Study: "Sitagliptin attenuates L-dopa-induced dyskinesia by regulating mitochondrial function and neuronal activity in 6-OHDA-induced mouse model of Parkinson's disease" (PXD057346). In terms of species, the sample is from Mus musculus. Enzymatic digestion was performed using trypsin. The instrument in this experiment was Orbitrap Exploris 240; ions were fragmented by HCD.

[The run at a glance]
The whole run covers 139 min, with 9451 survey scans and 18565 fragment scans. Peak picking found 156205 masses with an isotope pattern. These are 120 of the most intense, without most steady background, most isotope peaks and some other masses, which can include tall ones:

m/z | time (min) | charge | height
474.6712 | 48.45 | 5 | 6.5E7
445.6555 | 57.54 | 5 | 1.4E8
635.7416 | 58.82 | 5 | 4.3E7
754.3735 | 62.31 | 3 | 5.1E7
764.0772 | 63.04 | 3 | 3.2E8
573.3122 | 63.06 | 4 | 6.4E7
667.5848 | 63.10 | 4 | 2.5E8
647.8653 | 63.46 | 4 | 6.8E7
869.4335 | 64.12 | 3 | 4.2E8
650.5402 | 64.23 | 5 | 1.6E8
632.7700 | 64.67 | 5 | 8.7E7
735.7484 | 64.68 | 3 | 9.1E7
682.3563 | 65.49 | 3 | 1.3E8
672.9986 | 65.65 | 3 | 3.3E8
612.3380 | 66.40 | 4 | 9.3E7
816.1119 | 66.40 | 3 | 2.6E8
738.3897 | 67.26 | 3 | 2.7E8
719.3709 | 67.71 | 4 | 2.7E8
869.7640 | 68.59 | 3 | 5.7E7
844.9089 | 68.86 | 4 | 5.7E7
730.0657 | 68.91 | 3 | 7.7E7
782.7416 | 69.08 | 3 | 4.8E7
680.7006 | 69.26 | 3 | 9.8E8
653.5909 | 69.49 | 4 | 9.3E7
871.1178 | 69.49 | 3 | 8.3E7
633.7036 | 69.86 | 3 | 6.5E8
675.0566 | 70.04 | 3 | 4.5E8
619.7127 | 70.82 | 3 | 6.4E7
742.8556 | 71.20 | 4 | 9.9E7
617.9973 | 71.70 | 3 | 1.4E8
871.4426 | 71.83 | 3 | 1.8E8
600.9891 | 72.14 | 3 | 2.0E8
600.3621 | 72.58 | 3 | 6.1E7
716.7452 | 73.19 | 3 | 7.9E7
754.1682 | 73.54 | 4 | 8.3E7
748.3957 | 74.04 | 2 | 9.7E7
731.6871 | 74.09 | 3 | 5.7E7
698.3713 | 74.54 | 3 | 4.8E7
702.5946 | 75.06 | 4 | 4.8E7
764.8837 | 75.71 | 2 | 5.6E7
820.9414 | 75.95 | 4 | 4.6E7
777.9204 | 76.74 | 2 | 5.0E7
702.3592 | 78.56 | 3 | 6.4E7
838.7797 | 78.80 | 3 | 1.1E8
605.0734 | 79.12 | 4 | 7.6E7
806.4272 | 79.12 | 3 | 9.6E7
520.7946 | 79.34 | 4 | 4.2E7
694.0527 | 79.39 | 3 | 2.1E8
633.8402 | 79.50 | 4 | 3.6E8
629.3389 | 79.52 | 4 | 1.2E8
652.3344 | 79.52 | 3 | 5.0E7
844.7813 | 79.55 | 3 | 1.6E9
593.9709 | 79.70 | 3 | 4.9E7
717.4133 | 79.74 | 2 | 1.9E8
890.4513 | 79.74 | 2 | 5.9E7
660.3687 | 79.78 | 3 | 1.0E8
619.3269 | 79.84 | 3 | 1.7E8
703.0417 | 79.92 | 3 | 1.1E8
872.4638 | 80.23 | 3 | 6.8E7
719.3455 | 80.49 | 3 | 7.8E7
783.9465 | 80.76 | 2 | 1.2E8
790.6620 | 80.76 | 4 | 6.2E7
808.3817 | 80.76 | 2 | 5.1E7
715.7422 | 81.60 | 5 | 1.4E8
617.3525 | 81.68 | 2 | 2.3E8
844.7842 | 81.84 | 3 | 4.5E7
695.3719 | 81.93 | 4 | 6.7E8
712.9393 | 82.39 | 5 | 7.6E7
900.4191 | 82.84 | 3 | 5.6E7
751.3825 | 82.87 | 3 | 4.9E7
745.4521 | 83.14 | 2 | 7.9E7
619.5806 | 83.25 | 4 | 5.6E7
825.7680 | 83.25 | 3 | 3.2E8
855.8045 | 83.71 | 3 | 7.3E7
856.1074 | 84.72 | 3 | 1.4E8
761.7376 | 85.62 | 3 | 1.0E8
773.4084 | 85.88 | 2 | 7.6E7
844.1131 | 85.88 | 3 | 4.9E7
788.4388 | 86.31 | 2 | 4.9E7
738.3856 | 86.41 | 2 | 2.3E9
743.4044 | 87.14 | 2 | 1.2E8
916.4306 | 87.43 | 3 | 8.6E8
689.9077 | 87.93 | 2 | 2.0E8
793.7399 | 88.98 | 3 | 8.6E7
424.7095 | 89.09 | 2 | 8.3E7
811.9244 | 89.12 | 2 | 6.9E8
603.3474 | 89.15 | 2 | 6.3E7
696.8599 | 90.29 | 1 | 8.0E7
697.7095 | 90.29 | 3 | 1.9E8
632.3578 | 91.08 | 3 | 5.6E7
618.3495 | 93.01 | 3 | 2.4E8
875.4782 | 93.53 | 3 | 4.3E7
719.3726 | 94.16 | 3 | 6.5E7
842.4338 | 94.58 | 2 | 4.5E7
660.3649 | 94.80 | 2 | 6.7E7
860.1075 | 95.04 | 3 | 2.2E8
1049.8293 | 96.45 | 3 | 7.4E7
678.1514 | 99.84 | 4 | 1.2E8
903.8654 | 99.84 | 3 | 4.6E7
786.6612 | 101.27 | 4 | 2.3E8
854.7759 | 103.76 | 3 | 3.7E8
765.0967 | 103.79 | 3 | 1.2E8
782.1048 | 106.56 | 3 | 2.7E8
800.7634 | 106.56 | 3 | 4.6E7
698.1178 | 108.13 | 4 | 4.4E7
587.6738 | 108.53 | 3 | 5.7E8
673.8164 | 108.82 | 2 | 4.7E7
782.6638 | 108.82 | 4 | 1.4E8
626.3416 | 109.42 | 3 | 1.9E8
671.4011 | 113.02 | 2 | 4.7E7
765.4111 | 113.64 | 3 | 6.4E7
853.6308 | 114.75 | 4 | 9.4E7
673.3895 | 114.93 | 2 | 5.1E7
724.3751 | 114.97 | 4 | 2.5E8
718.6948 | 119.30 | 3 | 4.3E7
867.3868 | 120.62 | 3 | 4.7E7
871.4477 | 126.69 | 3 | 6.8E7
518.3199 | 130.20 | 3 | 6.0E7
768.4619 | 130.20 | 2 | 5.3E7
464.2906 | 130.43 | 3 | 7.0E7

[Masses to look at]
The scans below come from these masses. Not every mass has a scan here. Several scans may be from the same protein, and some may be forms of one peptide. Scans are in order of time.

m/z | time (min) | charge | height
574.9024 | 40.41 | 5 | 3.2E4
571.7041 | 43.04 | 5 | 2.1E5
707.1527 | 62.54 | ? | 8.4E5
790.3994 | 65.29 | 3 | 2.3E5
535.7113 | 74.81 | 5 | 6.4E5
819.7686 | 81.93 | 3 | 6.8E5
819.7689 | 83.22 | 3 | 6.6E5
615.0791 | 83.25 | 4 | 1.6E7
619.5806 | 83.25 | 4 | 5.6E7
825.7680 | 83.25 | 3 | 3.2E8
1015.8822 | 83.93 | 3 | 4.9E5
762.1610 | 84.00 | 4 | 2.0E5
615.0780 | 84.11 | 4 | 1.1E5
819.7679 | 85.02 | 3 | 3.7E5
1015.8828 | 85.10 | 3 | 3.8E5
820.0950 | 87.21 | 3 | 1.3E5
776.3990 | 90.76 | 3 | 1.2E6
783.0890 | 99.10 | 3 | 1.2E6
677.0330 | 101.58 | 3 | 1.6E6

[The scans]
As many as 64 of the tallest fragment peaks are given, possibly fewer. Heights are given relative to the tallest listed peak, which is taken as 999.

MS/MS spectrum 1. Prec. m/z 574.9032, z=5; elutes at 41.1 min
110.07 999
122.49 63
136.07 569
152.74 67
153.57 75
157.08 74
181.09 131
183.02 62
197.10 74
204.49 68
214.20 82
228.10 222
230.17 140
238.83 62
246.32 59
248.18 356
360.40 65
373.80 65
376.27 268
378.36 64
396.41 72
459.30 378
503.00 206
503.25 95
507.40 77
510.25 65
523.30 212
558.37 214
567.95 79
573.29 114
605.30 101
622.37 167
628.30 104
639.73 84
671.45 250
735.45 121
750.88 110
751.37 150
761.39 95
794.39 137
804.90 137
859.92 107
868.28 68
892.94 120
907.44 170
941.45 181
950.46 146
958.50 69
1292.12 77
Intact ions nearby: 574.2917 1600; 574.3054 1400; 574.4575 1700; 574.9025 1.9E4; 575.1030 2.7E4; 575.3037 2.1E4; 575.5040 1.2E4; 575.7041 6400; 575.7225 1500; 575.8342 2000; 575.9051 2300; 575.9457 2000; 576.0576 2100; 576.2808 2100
Ions assigned: y1 +K[TMT6plex] 376.27; y2 +M[Oxidation] 523.30; y3 +V 622.37; y4 +L 735.45; b10++ 750.88; b11++ +S 794.39; b14++ +PQS 950.46; y2-CH4SO 459.30; y3-CH4SO 558.37; y4-CH4SO 671.45; b14-H2O++ 941.45; imm. H 110.07; imm. Y 136.07; tag ion 230.17; b10++ 13C 751.37
Match: [TMT6plex]-YQLSIHEREDSPQSHVLVM[Oxidation]K[TMT6plex]
Certainty: 90%
Alternative assignments: none in contention
Protein: Sodium/potassium-transporting ATPase subunit alpha-2 (Atp1a2, Q6PIE5)

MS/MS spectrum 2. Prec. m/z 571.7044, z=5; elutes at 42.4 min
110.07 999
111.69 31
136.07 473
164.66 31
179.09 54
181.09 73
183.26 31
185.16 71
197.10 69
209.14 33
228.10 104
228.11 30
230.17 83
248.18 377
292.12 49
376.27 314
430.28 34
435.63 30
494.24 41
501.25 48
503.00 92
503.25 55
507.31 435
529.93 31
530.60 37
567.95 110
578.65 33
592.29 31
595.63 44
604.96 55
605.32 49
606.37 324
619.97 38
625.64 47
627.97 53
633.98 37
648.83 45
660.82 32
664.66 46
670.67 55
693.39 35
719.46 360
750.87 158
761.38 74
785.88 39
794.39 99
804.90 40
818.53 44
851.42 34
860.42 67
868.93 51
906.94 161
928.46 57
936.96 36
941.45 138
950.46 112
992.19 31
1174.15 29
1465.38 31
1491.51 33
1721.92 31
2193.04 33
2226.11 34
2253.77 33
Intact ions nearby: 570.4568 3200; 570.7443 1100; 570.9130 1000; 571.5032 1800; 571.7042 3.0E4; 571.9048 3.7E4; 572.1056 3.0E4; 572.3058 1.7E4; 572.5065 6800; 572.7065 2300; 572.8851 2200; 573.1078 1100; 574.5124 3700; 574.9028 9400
Compared with scan 1, the neutral mass is about 15.99 Da lighter. Recurring here: that scan's b10++, b11++, b14++ and y1. Shifted by that mass: scan 1's y2 to 507.31, y3 to 606.37, y4 to 719.46.
Ions assigned: y1 +K[TMT6plex] 376.27; y2 +M 507.31; y3 +V 606.37; y4 +L 719.46; y5 +V 818.53; b10++ 750.87; b11++ +S 794.39; b11+++ 529.93; b13++ +PQ 906.94; b13+++ 604.96; b14++ +S 950.46; b14+++ 633.98; b11-NH3++ 785.88; b14-H2O++ 941.45; imm. H 110.07; imm. Y 136.07; tag ion 230.17
Match: [TMT6plex]-YQLSIHEREDSPQSHVLVMK[TMT6plex]
Certainty: 90%
Alternative assignments: none in contention
Protein: Sodium/potassium-transporting ATPase subunit alpha-2 (Atp1a2, Q6PIE5)

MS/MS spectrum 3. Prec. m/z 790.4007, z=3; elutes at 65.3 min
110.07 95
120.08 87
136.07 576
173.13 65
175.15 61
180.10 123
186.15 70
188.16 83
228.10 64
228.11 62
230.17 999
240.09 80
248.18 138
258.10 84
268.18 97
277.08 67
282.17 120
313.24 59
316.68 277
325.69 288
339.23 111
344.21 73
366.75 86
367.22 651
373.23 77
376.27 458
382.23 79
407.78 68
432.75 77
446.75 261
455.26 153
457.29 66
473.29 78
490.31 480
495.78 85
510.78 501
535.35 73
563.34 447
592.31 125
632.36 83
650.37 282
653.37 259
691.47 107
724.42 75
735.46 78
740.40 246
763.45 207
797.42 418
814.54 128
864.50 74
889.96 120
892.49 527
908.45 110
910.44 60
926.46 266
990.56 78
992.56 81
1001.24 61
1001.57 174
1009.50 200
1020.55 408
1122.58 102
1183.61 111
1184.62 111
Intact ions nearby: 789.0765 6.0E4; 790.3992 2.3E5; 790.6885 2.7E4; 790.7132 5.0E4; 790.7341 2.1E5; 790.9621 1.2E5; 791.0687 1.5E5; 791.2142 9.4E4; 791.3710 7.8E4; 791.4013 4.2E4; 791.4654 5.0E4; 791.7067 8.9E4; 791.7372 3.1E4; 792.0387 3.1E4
Ions assigned: y1 +K[TMT6plex] 376.27; y2 +N 490.31; y3 +Y 653.37; y4 +S 740.40; y5 +G 797.42; y6 +E 926.46; b1 +[TMT6plex]-H 367.22; b3 +PV 563.34; b3++ 282.17; b4 +S 650.37; b4++ 325.69; b5 +L 763.45; b5++ 382.23; b6 +E 892.49; b6++ 446.75; b7 +Q 1020.55; b7++ 510.78; b8 +Y 1183.61; b8++ 592.31; y2-NH3 473.29; y6-H2O 908.45; y7-CH4SO 1009.50; y8-CH4SO 1122.58; b4-H2O 632.36; b4-H2O++ 316.68; b5-H2O++ 373.23; a1 339.23; a3 535.35; a5 735.46; a6 864.50; a7 992.56; internal EQ-H2O 240.09; internal EQ 258.10; internal M[Oxidation]E 277.08; imm. H 110.07; imm. Y 136.07; tag ion 230.17; b8 13C 1184.62
Match: [TMT6plex]-HPVSLEQYLM[Oxidation]EGSYNK[TMT6plex]
Certainty: 99%
Alternative assignments: none in contention
Protein: 26S proteasome non-ATPase regulatory subunit 8 (Psmd8, Q9CX56)

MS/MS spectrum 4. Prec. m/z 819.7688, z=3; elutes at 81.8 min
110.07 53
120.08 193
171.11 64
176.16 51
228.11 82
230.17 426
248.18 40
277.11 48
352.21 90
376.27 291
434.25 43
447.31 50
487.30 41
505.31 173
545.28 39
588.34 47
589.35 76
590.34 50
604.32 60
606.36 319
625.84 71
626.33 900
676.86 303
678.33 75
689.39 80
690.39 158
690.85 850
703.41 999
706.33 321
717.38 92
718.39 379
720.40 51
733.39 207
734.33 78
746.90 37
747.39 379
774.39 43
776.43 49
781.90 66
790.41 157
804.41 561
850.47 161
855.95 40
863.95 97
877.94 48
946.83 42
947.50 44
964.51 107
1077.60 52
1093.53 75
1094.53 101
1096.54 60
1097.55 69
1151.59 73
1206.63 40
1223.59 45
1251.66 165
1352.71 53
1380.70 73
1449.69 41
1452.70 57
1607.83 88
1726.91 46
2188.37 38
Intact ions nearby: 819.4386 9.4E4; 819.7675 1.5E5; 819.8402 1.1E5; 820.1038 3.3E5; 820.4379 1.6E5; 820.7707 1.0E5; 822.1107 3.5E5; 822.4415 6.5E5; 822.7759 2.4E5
Ions assigned: y1 +K[TMT6plex] 376.27; y2 +E 505.31; y3 +T 606.36; y4 +P 703.41; y4++ 352.21; y5 +F 850.47; y6 +N 964.51; y7 +L 1077.60; y8 +E 1206.63; b2 +[TMT6plex]-GF 434.25; b7 1251.66; b7++ 626.33; b8 +E 1380.70; b8++ 690.85; b9++ +L 747.39; b10 +N 1607.83; b10++ 804.41; b11++ +F 877.94; y2-H2O 487.30; y3-H2O 588.34; a8 1352.71; imm. F 120.08; tag ion 230.17
Match: [TMT6plex]-GFK[TMT6plex]FDT[Dehydrated]DELNFPTEK[TMT6plex]
Certainty: 45%
Alternative assignments: [TMT6plex]-GFK[TMT6plex]FDTD[Dehydrated]ELNFPTEK[TMT6plex], 25%; [TMT6plex]-GFK[TMT6plex]FD[Dehydrated]TDELNFPTEK[TMT6plex], 20%
Protein: Sodium/potassium-transporting ATPase subunit alpha-2 (Atp1a2, Q6PIE5)

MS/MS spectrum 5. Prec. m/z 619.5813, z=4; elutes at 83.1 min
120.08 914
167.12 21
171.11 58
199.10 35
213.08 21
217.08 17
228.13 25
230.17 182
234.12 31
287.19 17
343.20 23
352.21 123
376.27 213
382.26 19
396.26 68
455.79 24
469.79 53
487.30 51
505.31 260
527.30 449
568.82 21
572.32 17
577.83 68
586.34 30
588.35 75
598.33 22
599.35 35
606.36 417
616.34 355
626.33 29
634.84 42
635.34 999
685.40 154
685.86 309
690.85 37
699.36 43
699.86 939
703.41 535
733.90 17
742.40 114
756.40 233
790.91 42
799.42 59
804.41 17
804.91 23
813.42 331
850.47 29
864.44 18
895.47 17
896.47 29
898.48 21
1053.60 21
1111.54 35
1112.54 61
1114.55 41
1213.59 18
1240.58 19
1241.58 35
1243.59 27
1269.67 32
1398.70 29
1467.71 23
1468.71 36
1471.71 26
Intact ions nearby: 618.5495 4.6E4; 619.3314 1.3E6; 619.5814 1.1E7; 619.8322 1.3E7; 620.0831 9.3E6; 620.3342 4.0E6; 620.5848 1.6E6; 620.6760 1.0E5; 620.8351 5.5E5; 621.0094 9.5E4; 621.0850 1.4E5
Ions assigned: y1 +K[TMT6plex] 376.27; y2 +E 505.31; y3 +T 606.36; y4 +P 703.41; y4++ 352.21; y5 +F 850.47; b1 +[TMT6plex]-G 287.19; b3++ +FK[TMT6plex] 396.26; b4++ +F 469.79; b5 +D 1053.60; b5++ 527.30; b6++ +T 577.83; b7 +D 1269.67; b7++ 635.34; b8 +E 1398.70; b8++ 699.86; b9++ +L 756.40; b10++ +N 813.42; y2-H2O 487.30; y3-H2O 588.35; y4-H2O 685.40; y4-H2O++ 343.20; b6-H2O++ 568.82; b7-H2O++ 626.33; b8-H2O++ 690.85; b10-H2O++ 804.41; b10-NH3++ 804.91; internal PT-CO 171.11; internal PT 199.10; internal DT 217.08; internal LN 228.13; imm. F 120.08; tag ion 230.17
Match: [TMT6plex]-GFK[TMT6plex]FDTDELNFPTEK[TMT6plex]
Certainty: 99%
Alternative assignments: none in contention
Protein: Sodium/potassium-transporting ATPase subunit alpha-2 (Atp1a2, Q6PIE5)

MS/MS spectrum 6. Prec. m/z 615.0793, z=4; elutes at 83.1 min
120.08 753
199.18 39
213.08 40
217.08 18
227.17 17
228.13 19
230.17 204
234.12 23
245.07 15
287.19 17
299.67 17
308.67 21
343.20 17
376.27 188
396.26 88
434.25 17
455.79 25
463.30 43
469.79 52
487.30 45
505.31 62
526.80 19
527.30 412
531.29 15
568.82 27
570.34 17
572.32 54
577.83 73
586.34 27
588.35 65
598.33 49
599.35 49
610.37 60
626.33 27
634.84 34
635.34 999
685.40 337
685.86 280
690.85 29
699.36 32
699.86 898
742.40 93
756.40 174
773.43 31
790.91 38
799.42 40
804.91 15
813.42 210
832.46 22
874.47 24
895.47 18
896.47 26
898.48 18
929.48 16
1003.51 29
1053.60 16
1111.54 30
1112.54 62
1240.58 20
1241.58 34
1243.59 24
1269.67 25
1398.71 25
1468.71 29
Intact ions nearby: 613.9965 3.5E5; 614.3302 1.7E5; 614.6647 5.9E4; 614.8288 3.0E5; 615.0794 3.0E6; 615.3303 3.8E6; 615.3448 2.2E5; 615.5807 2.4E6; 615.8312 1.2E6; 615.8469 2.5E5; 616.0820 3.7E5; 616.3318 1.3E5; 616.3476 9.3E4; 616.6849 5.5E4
Against scan 5, this peptide measures about 18.01 Da lighter. Recurring here: scan 5's b7, b7++, b8, b8++, b9++, b10++, y1 and y2. Moved by the same mass, divided by the ion's charge: scan 5's y3 to 588.35, y4 to 685.40, y4++ to 343.20, y5 to 832.46.
Ions assigned: y1 +K[TMT6plex] 376.27; y2 +E 505.31; y3 +T[Dehydrated] 588.35; y4 +P 685.40; y4++ 343.20; y5 +F 832.46; b1 +[TMT6plex]-G 287.19; b2 +F 434.25; b3++ +K[TMT6plex] 396.26; b4++ +F 469.79; b5 +D 1053.60; b5++ 527.30; b6++ +T 577.83; b7 +D 1269.67; b7++ 635.34; b8 +E 1398.71; b8++ 699.86; b9++ +L 756.40; b10++ +N 813.42; y2-H2O 487.30; y3-H2O 570.34; y6-NH3 929.48; y13-H2O++ 1003.51; b6-H2O++ 568.82; b7-H2O++ 626.33; b8-H2O++ 690.85; b10-NH3++ 804.91; internal T[Dehydrated]E 213.08; internal DT 217.08; internal LN 228.13; internal DE 245.07; imm. F 120.08; tag ion 230.17
Match: [TMT6plex]-GFK[TMT6plex]FDTDELNFPT[Dehydrated]EK[TMT6plex]
Certainty: 85%
Alternative assignments: none in contention
Protein: Sodium/potassium-transporting ATPase subunit alpha-2 (Atp1a2, Q6PIE5)

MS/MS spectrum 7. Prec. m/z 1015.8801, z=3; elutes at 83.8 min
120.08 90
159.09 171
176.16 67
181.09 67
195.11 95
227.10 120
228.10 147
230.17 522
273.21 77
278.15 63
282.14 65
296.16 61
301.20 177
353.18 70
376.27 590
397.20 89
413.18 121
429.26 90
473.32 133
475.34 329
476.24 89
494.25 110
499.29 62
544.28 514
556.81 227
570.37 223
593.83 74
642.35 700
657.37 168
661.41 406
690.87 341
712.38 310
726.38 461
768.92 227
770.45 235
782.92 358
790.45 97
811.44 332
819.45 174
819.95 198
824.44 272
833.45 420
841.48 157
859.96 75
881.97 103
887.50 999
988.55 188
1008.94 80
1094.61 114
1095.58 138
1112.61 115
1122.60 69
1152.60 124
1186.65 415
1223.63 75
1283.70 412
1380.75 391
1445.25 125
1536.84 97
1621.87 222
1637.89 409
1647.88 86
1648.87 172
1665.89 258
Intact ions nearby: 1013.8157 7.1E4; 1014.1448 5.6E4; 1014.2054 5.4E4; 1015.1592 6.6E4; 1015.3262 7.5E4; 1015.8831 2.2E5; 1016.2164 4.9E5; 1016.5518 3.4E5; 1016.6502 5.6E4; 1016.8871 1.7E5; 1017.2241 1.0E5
Ions assigned: y1 +K[TMT6plex] 376.27; y2 +V 475.34; y3 +W 661.41; y4 +E 790.45; y5 +P 887.50; y6 +T 988.55; y8 +PT 1186.65; y8++ 593.83; y9 +P 1283.70; y9++ 642.35; b1 +[TMT6plex]-A 301.20; b2 +Q 429.26; b3 +D 544.28; b4 +I 657.37; b5 +L 770.45; b6 +A 841.48; b7++ +R 499.29; b8 +D 1112.61; b8++ 556.81; b12++ 726.38; b13++ +L 782.92; b14 +T 1665.89; b14++ 833.45; b15++ +P 881.97; b8-NH3 1095.58; b9-NH3 1152.60; b14-H2O 1647.88; b14-NH3 1648.87; b14-H2O++ 824.44; a1 273.21; a14 1637.89; internal PP 195.11; internal PE 227.10; internal TPP-H2O 278.15; internal TPP 296.16; internal PPTT 397.20; internal PEW 413.18; internal PPPTT 494.25; imm. W 159.09; tag ion 230.17
Match: [TMT6plex]-AQDILARDGPNALTPPPTTPEWVK[TMT6plex]
Certainty: 99%
Alternative assignments: none in contention
Protein: Sodium/potassium-transporting ATPase subunit alpha-2 (Atp1a2, Q6PIE5)

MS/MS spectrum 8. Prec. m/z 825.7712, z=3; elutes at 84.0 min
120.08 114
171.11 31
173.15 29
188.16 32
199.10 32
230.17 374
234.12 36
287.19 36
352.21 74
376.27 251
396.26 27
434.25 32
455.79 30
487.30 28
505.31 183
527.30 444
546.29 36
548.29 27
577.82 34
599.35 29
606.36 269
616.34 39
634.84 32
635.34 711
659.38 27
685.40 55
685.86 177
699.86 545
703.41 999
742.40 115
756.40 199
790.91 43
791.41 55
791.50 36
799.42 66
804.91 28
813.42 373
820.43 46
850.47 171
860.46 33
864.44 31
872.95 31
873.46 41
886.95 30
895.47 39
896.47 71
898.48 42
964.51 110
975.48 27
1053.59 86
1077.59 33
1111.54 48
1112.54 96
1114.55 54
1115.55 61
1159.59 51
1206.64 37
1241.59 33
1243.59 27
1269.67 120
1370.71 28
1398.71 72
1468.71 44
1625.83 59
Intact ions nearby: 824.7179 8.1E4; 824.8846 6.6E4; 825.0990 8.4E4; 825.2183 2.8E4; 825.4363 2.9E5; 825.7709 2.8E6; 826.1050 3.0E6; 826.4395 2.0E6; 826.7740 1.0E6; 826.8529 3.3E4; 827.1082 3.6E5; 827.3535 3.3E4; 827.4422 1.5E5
The same neutral mass as scan 5, in a different charge state. The peaks in common include that scan's b9++, b10++, y1, y2, y3, y4, y4++ and y5.
Ions assigned: y1 +K[TMT6plex] 376.27; y2 +E 505.31; y3 +T 606.36; y4 +P 703.41; y4++ 352.21; y5 +F 850.47; y6 +N 964.51; y7 +L 1077.59; y8 +E 1206.64; b1 +[TMT6plex]-G 287.19; b2 +F 434.25; b3 +K[TMT6plex] 791.50; b3++ 396.26; b5 +FD 1053.59; b5++ 527.30; b6++ +T 577.82; b7 +D 1269.67; b7++ 635.34; b8 +E 1398.71; b8++ 699.86; b9++ +L 756.40; b10 +N 1625.83; b10++ 813.42; b11++ +F 886.95; y2-H2O 487.30; y4-H2O 685.40; b10-NH3++ 804.91; a8 1370.71; internal PT-CO 171.11; internal PT 199.10; imm. F 120.08; tag ion 230.17
Match: [TMT6plex]-GFK[TMT6plex]FDTDELNFPTEK[TMT6plex]
Certainty: 99%
Alternative assignments: none in contention
Protein: Sodium/potassium-transporting ATPase subunit alpha-2 (Atp1a2, Q6PIE5)

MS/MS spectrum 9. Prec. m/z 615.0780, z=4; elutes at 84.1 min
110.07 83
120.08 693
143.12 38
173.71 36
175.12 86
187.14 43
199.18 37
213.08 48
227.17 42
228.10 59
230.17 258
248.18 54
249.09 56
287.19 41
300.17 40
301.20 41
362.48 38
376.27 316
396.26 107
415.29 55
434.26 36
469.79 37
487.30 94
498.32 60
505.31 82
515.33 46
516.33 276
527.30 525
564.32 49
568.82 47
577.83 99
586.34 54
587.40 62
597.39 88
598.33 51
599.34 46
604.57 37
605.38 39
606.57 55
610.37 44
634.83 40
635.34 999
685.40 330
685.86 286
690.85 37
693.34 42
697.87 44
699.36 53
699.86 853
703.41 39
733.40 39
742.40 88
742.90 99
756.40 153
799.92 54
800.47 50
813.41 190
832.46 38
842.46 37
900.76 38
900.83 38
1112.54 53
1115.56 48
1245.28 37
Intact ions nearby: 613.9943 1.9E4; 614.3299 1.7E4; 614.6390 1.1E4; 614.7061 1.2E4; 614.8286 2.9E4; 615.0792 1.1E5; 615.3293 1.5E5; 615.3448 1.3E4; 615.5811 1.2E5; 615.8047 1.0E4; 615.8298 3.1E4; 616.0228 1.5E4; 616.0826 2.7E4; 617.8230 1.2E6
Ions assigned: -
Match: no reliable match

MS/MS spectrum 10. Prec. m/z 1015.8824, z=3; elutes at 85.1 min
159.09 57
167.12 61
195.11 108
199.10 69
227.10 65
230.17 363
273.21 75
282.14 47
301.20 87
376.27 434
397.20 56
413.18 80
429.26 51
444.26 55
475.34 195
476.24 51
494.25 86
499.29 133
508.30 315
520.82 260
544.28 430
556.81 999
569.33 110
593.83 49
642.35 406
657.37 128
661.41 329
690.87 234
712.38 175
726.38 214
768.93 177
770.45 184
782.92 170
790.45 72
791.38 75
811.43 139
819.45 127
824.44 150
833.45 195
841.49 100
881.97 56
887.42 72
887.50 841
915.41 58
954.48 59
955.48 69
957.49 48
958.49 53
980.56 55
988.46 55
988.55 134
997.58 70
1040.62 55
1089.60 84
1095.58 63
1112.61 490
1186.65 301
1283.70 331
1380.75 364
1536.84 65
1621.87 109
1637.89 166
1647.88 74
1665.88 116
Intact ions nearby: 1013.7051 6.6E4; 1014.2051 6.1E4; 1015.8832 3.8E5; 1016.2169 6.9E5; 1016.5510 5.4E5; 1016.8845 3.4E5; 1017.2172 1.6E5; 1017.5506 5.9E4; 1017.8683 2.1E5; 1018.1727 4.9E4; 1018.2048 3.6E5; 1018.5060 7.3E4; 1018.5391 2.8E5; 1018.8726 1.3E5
The same precursor as scan 7. The peaks in common include scan 7's y3, y4, y5, y6, y8, y8++, y9 and y9++.
Ions assigned: y1 +K[TMT6plex] 376.27; y2 +V 475.34; y3 +W 661.41; y4 +E 790.45; y5 +P 887.50; y5++ 444.26; y6 +T 988.55; y7 +T 1089.60; y8 +P 1186.65; y8++ 593.83; y9 +P 1283.70; y9++ 642.35; b1 +[TMT6plex]-A 301.20; b2 +Q 429.26; b3 +D 544.28; b4 +I 657.37; b5 +L 770.45; b6 +A 841.49; b7 +R 997.58; b7++ 499.29; b8 +D 1112.61; b8++ 556.81; b12++ 726.38; b13++ +L 782.92; b14 +T 1665.88; b14++ 833.45; b15++ +P 881.97; b7-NH3 980.56; b8-NH3 1095.58; b14-H2O 1647.88; b14-H2O++ 824.44; a1 273.21; a14 1637.89; internal PP-CO 167.12; internal PP 195.11; internal TP 199.10; internal PE 227.10; internal PPTT 397.20; internal PEW 413.18; internal PPPTT 494.25; imm. W 159.09; tag ion 230.17
Match: [TMT6plex]-AQDILARDGPNALTPPPTTPEWVK[TMT6plex]
Certainty: 95%
Alternative assignments: none in contention
Protein: Sodium/potassium-transporting ATPase subunit alpha-2 (Atp1a2, Q6PIE5)

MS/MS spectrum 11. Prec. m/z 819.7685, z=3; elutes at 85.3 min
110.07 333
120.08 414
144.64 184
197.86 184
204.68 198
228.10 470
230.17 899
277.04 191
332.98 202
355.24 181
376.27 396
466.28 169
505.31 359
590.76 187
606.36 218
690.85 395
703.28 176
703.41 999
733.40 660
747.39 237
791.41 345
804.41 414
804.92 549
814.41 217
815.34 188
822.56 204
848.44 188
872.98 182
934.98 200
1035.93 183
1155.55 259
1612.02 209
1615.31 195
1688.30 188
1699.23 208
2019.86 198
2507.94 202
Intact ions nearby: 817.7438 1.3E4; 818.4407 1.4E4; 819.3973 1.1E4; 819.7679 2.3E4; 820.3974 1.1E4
Ions assigned: y1 +K[TMT6plex] 376.27; y2 +E 505.31; y3 +T 606.36; y4 +P 703.41; b8++ 690.85; b9++ +L 747.39; b10++ +N 804.41; imm. F 120.08; tag ion 230.17; b10++ 13C 804.92
Match: [TMT6plex]-GFK[TMT6plex]FDT[Dehydrated]DELNFPTEK[TMT6plex]
Certainty: 35%
Alternative assignments: [TMT6plex]-GFK[TMT6plex]FDTD[Dehydrated]ELNFPTEK[TMT6plex], 20%; [TMT6plex]-GFK[TMT6plex]FD[Dehydrated]TDELNFPTEK[TMT6plex], 20%; [TMT6plex]-GFK[TMT6plex]FDTDE[Dehydrated]LNFPTEK[TMT6plex], 10%
Protein: Sodium/potassium-transporting ATPase subunit alpha-2 (Atp1a2, Q6PIE5)

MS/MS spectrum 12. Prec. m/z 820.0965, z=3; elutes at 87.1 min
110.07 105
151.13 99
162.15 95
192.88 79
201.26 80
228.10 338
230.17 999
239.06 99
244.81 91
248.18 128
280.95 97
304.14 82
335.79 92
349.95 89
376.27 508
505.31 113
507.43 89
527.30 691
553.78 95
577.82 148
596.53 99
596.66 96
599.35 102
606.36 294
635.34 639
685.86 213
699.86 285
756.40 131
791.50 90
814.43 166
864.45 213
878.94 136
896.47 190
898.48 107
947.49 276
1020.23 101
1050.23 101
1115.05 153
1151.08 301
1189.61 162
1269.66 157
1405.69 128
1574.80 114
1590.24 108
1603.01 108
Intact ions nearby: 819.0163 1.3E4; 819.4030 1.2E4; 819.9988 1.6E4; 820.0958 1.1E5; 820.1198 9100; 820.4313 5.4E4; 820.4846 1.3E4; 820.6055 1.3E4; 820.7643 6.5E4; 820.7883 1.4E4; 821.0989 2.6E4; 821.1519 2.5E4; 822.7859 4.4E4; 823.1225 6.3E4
Against scan 8, this peptide measures about 17.02 Da lighter. Shared peaks include that scan's b6++, b7, b7++, b8++, b9++, y1, y2 and y3. Shifted by that mass: that scan's y6 to 947.49, y8 to 1189.61.
Ions assigned: y1 +K[TMT6plex] 376.27; y2 +E 505.31; y3 +T 606.36; y6 +N[Ammonia-loss]FP 947.49; y8 +EL 1189.61; y10 +TD 1405.69; b5++ 527.30; b6++ +T 577.82; b7 +D 1269.66; b7++ 635.34; b8++ +E 699.86; b9++ +L 756.40; precursor-NH3+++ 814.43; tag ion 230.17
Match: [TMT6plex]-GFK[TMT6plex]FDTDELN[Ammonia-loss]FPTEK[TMT6plex]
Certainty: 70%
Alternative assignments: none in contention
Protein: Sodium/potassium-transporting ATPase subunit alpha-2 (Atp1a2, Q6PIE5), if the peptide is right

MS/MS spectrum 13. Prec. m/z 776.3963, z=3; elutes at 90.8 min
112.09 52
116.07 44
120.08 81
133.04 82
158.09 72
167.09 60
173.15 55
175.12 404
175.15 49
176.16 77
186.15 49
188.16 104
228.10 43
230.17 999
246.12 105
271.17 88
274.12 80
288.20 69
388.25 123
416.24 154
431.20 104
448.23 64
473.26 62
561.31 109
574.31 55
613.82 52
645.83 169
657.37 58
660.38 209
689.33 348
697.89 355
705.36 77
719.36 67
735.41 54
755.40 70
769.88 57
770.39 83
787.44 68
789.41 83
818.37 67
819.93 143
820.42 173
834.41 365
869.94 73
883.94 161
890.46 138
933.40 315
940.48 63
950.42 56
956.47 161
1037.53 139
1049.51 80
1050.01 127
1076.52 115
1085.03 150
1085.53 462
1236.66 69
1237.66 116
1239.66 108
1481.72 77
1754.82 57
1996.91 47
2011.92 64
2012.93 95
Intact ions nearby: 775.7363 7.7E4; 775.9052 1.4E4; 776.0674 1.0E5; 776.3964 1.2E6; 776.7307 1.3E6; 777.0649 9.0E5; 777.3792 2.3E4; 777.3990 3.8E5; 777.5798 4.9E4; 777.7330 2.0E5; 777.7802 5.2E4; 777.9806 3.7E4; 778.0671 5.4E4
Ions assigned: y1 +R 175.12; y2 +L 288.20; y3 +C[Carbamidomethyl] 448.23; y4 +L 561.31; y5 +V 660.38; y6 +E 789.41; y7 +T 890.46; y8 +F 1037.53; y9++ +K[TMT6plex] 697.89; y10++ +D 755.40; y11++ +E 819.93; y14++ +GTD 956.47; b1 +[TMT6plex]-W 416.24; b2 +G 473.26; b3 +T 574.31; b4 +D 689.33; b5 +E 818.37; b6 +D 933.40; b7++ +K[TMT6plex] 645.83; b8++ +F 719.36; b9++ +T 769.88; b10++ +E 834.41; b11++ +V 883.94; b12++ +L 940.48; y1-NH3 158.09; y2-NH3 271.17; y3-NH3 431.20; a1 388.25; precursor-H2O+++ 770.39; internal LC[Carbamidomethyl]-CO 246.12; internal LC[Carbamidomethyl] 274.12; internal K[TMT6plex]FTE 735.41; imm. R-NH3 112.09; imm. F 120.08; imm. C(cam) 133.04; tag ion 230.17; y11++ 13C 820.42
Match: [TMT6plex]-WGTDEDK[TMT6plex]FTEVLC[Carbamidomethyl]LR
Certainty: 99%
Alternative assignments: none in contention
Protein: Annexin A3 (Anxa3, O35639)

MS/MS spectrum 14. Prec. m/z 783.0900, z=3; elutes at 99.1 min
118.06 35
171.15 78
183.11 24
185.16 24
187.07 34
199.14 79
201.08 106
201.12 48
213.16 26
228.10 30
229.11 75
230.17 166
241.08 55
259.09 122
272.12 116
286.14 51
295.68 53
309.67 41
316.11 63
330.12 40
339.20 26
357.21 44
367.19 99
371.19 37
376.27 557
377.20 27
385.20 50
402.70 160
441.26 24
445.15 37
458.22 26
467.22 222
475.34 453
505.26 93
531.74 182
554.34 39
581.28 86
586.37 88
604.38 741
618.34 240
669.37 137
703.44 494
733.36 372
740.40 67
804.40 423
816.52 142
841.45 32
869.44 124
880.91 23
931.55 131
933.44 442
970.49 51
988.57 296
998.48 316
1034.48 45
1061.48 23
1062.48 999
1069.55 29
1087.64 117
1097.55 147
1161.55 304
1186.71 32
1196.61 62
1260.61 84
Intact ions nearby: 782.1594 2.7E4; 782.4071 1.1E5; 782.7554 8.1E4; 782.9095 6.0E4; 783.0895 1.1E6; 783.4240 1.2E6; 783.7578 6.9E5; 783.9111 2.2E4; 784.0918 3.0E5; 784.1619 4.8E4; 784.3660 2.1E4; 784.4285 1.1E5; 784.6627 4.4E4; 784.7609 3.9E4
Ions assigned: y1 +K[TMT6plex] 376.27; y2 +V 475.34; y3 +E 604.38; y4 +V 703.44; y5 +L 816.52; y6 +D 931.55; y7 +G 988.57; y8 +V 1087.64; y9 +V 1186.71; b1 +[TMT6plex]-M[Oxidation] 377.20; b2 +Q 505.26; b3 +I 618.34; b4 +N[Deamidated] 733.36; b5 +A 804.40; b6 +E 933.44; b7 +E 1062.48; b8 +V 1161.55; b9 +V 1260.61; y3-H2O 586.37; b2-CH4SO 441.26; b3-CH4SO 554.34; b4-CH4SO 669.37; b5-CH4SO 740.40; b6-CH4SO 869.44; b7-CH4SO 998.48; b8-CH4SO 1097.55; b9-CH4SO 1196.61; a7 1034.48; internal VV-CO 171.15; internal LV-CO 185.16; internal N[Deamidated]A 187.07; internal VV 199.14; internal AE 201.08; internal IN[Deamidated]-CO 201.12; internal LV 213.16; internal IN[Deamidated] 229.11; internal EE-H2O 241.08; internal EE 259.09; internal VGD 272.12; internal GDL 286.14; internal N[Deamidated]AE 316.11; internal AEE 330.12; internal VVGD 371.19; internal VGDL 385.20; internal N[Deamidated]AEE 445.15; tag ion 230.17
Match: [TMT6plex]-M[Oxidation]QIN[Deamidated]AEEVVVGDLVEVK[TMT6plex]
Certainty: 99%
Alternative assignments: none in contention
Protein: Sodium/potassium-transporting ATPase subunit alpha-2 (Atp1a2, Q6PIE5)

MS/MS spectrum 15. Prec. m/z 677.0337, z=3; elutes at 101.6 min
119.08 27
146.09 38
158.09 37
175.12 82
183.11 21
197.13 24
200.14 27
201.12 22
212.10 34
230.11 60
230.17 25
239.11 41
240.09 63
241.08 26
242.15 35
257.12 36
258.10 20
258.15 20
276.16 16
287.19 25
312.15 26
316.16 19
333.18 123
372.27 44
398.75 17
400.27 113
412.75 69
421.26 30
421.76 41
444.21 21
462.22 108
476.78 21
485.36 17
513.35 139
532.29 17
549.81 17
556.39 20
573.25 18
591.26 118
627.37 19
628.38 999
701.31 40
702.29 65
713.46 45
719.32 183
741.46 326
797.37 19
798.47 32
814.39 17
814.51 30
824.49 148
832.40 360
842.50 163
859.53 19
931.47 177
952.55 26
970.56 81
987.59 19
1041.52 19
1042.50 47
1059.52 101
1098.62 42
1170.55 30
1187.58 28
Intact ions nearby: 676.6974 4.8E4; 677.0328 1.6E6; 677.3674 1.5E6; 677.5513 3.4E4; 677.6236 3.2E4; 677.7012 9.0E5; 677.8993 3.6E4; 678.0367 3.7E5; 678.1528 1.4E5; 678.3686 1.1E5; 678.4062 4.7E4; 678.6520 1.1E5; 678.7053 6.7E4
Ions assigned: y1 +R 175.12; y2 +T 276.16; y3 +G 333.18; y4 +E 462.22; y5 +E 591.26; y6 +Q 719.32; y7 +L 832.40; y8 +V 931.47; y9 +Q 1059.52; y10 +Q 1187.58; b1 +[TMT6plex]-G 287.19; b2 +L 400.27; b3 +L 513.35; b4 +D 628.38; b5 +L 741.46; b6 +T 842.50; b7 +Q 970.56; b8 +Q 1098.62; y1-NH3 158.09; y2-H2O 258.15; y3-NH3 316.16; y4-H2O 444.21; y5-H2O 573.25; y6-H2O 701.31; y6-NH3 702.29; y7-H2O 814.39; y9-H2O 1041.52; y9-NH3 1042.50; y10-NH3 1170.55; b6-H2O 824.49; b7-H2O 952.55; a2 372.27; a3 485.36; a5 713.46; a6 814.51; internal TQ-H2O 212.10; internal TQ 230.11; internal QE-H2O 240.09; internal LQ 242.15; internal QQ 257.12; internal QE 258.10; tag ion 230.17
Match: [TMT6plex]-GLLDLTQQVLQEEGTR
Certainty: 99%
Alternative assignments: none in contention
Protein: Mitochondrial thiamine pyrophosphate carrier (Slc25a19, Q9DAM5)

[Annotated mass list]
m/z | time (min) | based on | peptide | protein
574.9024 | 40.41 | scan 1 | [TMT6plex]-YQLSIHEREDSPQSHVLVM[Oxidation]K[TMT6plex] | Atp1a2
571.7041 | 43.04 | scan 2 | [TMT6plex]-YQLSIHEREDSPQSHVLVMK[TMT6plex] | Atp1a2
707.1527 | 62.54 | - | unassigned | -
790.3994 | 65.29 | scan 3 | [TMT6plex]-HPVSLEQYLM[Oxidation]EGSYNK[TMT6plex] | Psmd8
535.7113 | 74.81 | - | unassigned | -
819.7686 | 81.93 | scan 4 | [TMT6plex]-GFK[TMT6plex]FDT[Dehydrated]DELNFPTEK[TMT6plex] (site uncertain) | Atp1a2
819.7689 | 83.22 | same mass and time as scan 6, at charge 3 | [TMT6plex]-GFK[TMT6plex]FDTDELNFPT[Dehydrated]EK[TMT6plex] | Atp1a2
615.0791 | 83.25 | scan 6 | [TMT6plex]-GFK[TMT6plex]FDTDELNFPT[Dehydrated]EK[TMT6plex] | Atp1a2
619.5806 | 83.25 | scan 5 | [TMT6plex]-GFK[TMT6plex]FDTDELNFPTEK[TMT6plex] | Atp1a2
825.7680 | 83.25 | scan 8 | [TMT6plex]-GFK[TMT6plex]FDTDELNFPTEK[TMT6plex] | Atp1a2
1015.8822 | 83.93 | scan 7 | [TMT6plex]-AQDILARDGPNALTPPPTTPEWVK[TMT6plex] | Atp1a2
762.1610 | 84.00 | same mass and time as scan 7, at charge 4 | [TMT6plex]-AQDILARDGPNALTPPPTTPEWVK[TMT6plex] | Atp1a2
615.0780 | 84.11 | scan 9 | unassigned | -
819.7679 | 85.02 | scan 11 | [TMT6plex]-GFK[TMT6plex]FDT[Dehydrated]DELNFPTEK[TMT6plex] (site uncertain) | Atp1a2
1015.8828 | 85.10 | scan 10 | [TMT6plex]-AQDILARDGPNALTPPPTTPEWVK[TMT6plex] | Atp1a2
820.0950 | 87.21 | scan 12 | [TMT6plex]-GFK[TMT6plex]FDTDELN[Ammonia-loss]FPTEK[TMT6plex] (uncertain) | Atp1a2, if the peptide is right
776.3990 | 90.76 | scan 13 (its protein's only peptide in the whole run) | [TMT6plex]-WGTDEDK[TMT6plex]FTEVLC[Carbamidomethyl]LR | Anxa3 (rests on one peptide)
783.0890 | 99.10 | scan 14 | [TMT6plex]-M[Oxidation]QIN[Deamidated]AEEVVVGDLVEVK[TMT6plex] | Atp1a2
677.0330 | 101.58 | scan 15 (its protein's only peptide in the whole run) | [TMT6plex]-GLLDLTQQVLQEEGTR | Slc25a19 (rests on one peptide)

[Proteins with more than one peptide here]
- Scans 1, 2, 4, 5, 6, 7, 8, 10, 11 and 14: 4 peptides of Sodium/potassium-transporting ATPase subunit alpha-2 (Atp1a2, Q6PIE5). These scans cover residues 66-89, 176-192, 486-505 and 565-579 of its 1020 residues. Scan 12 may belong here too.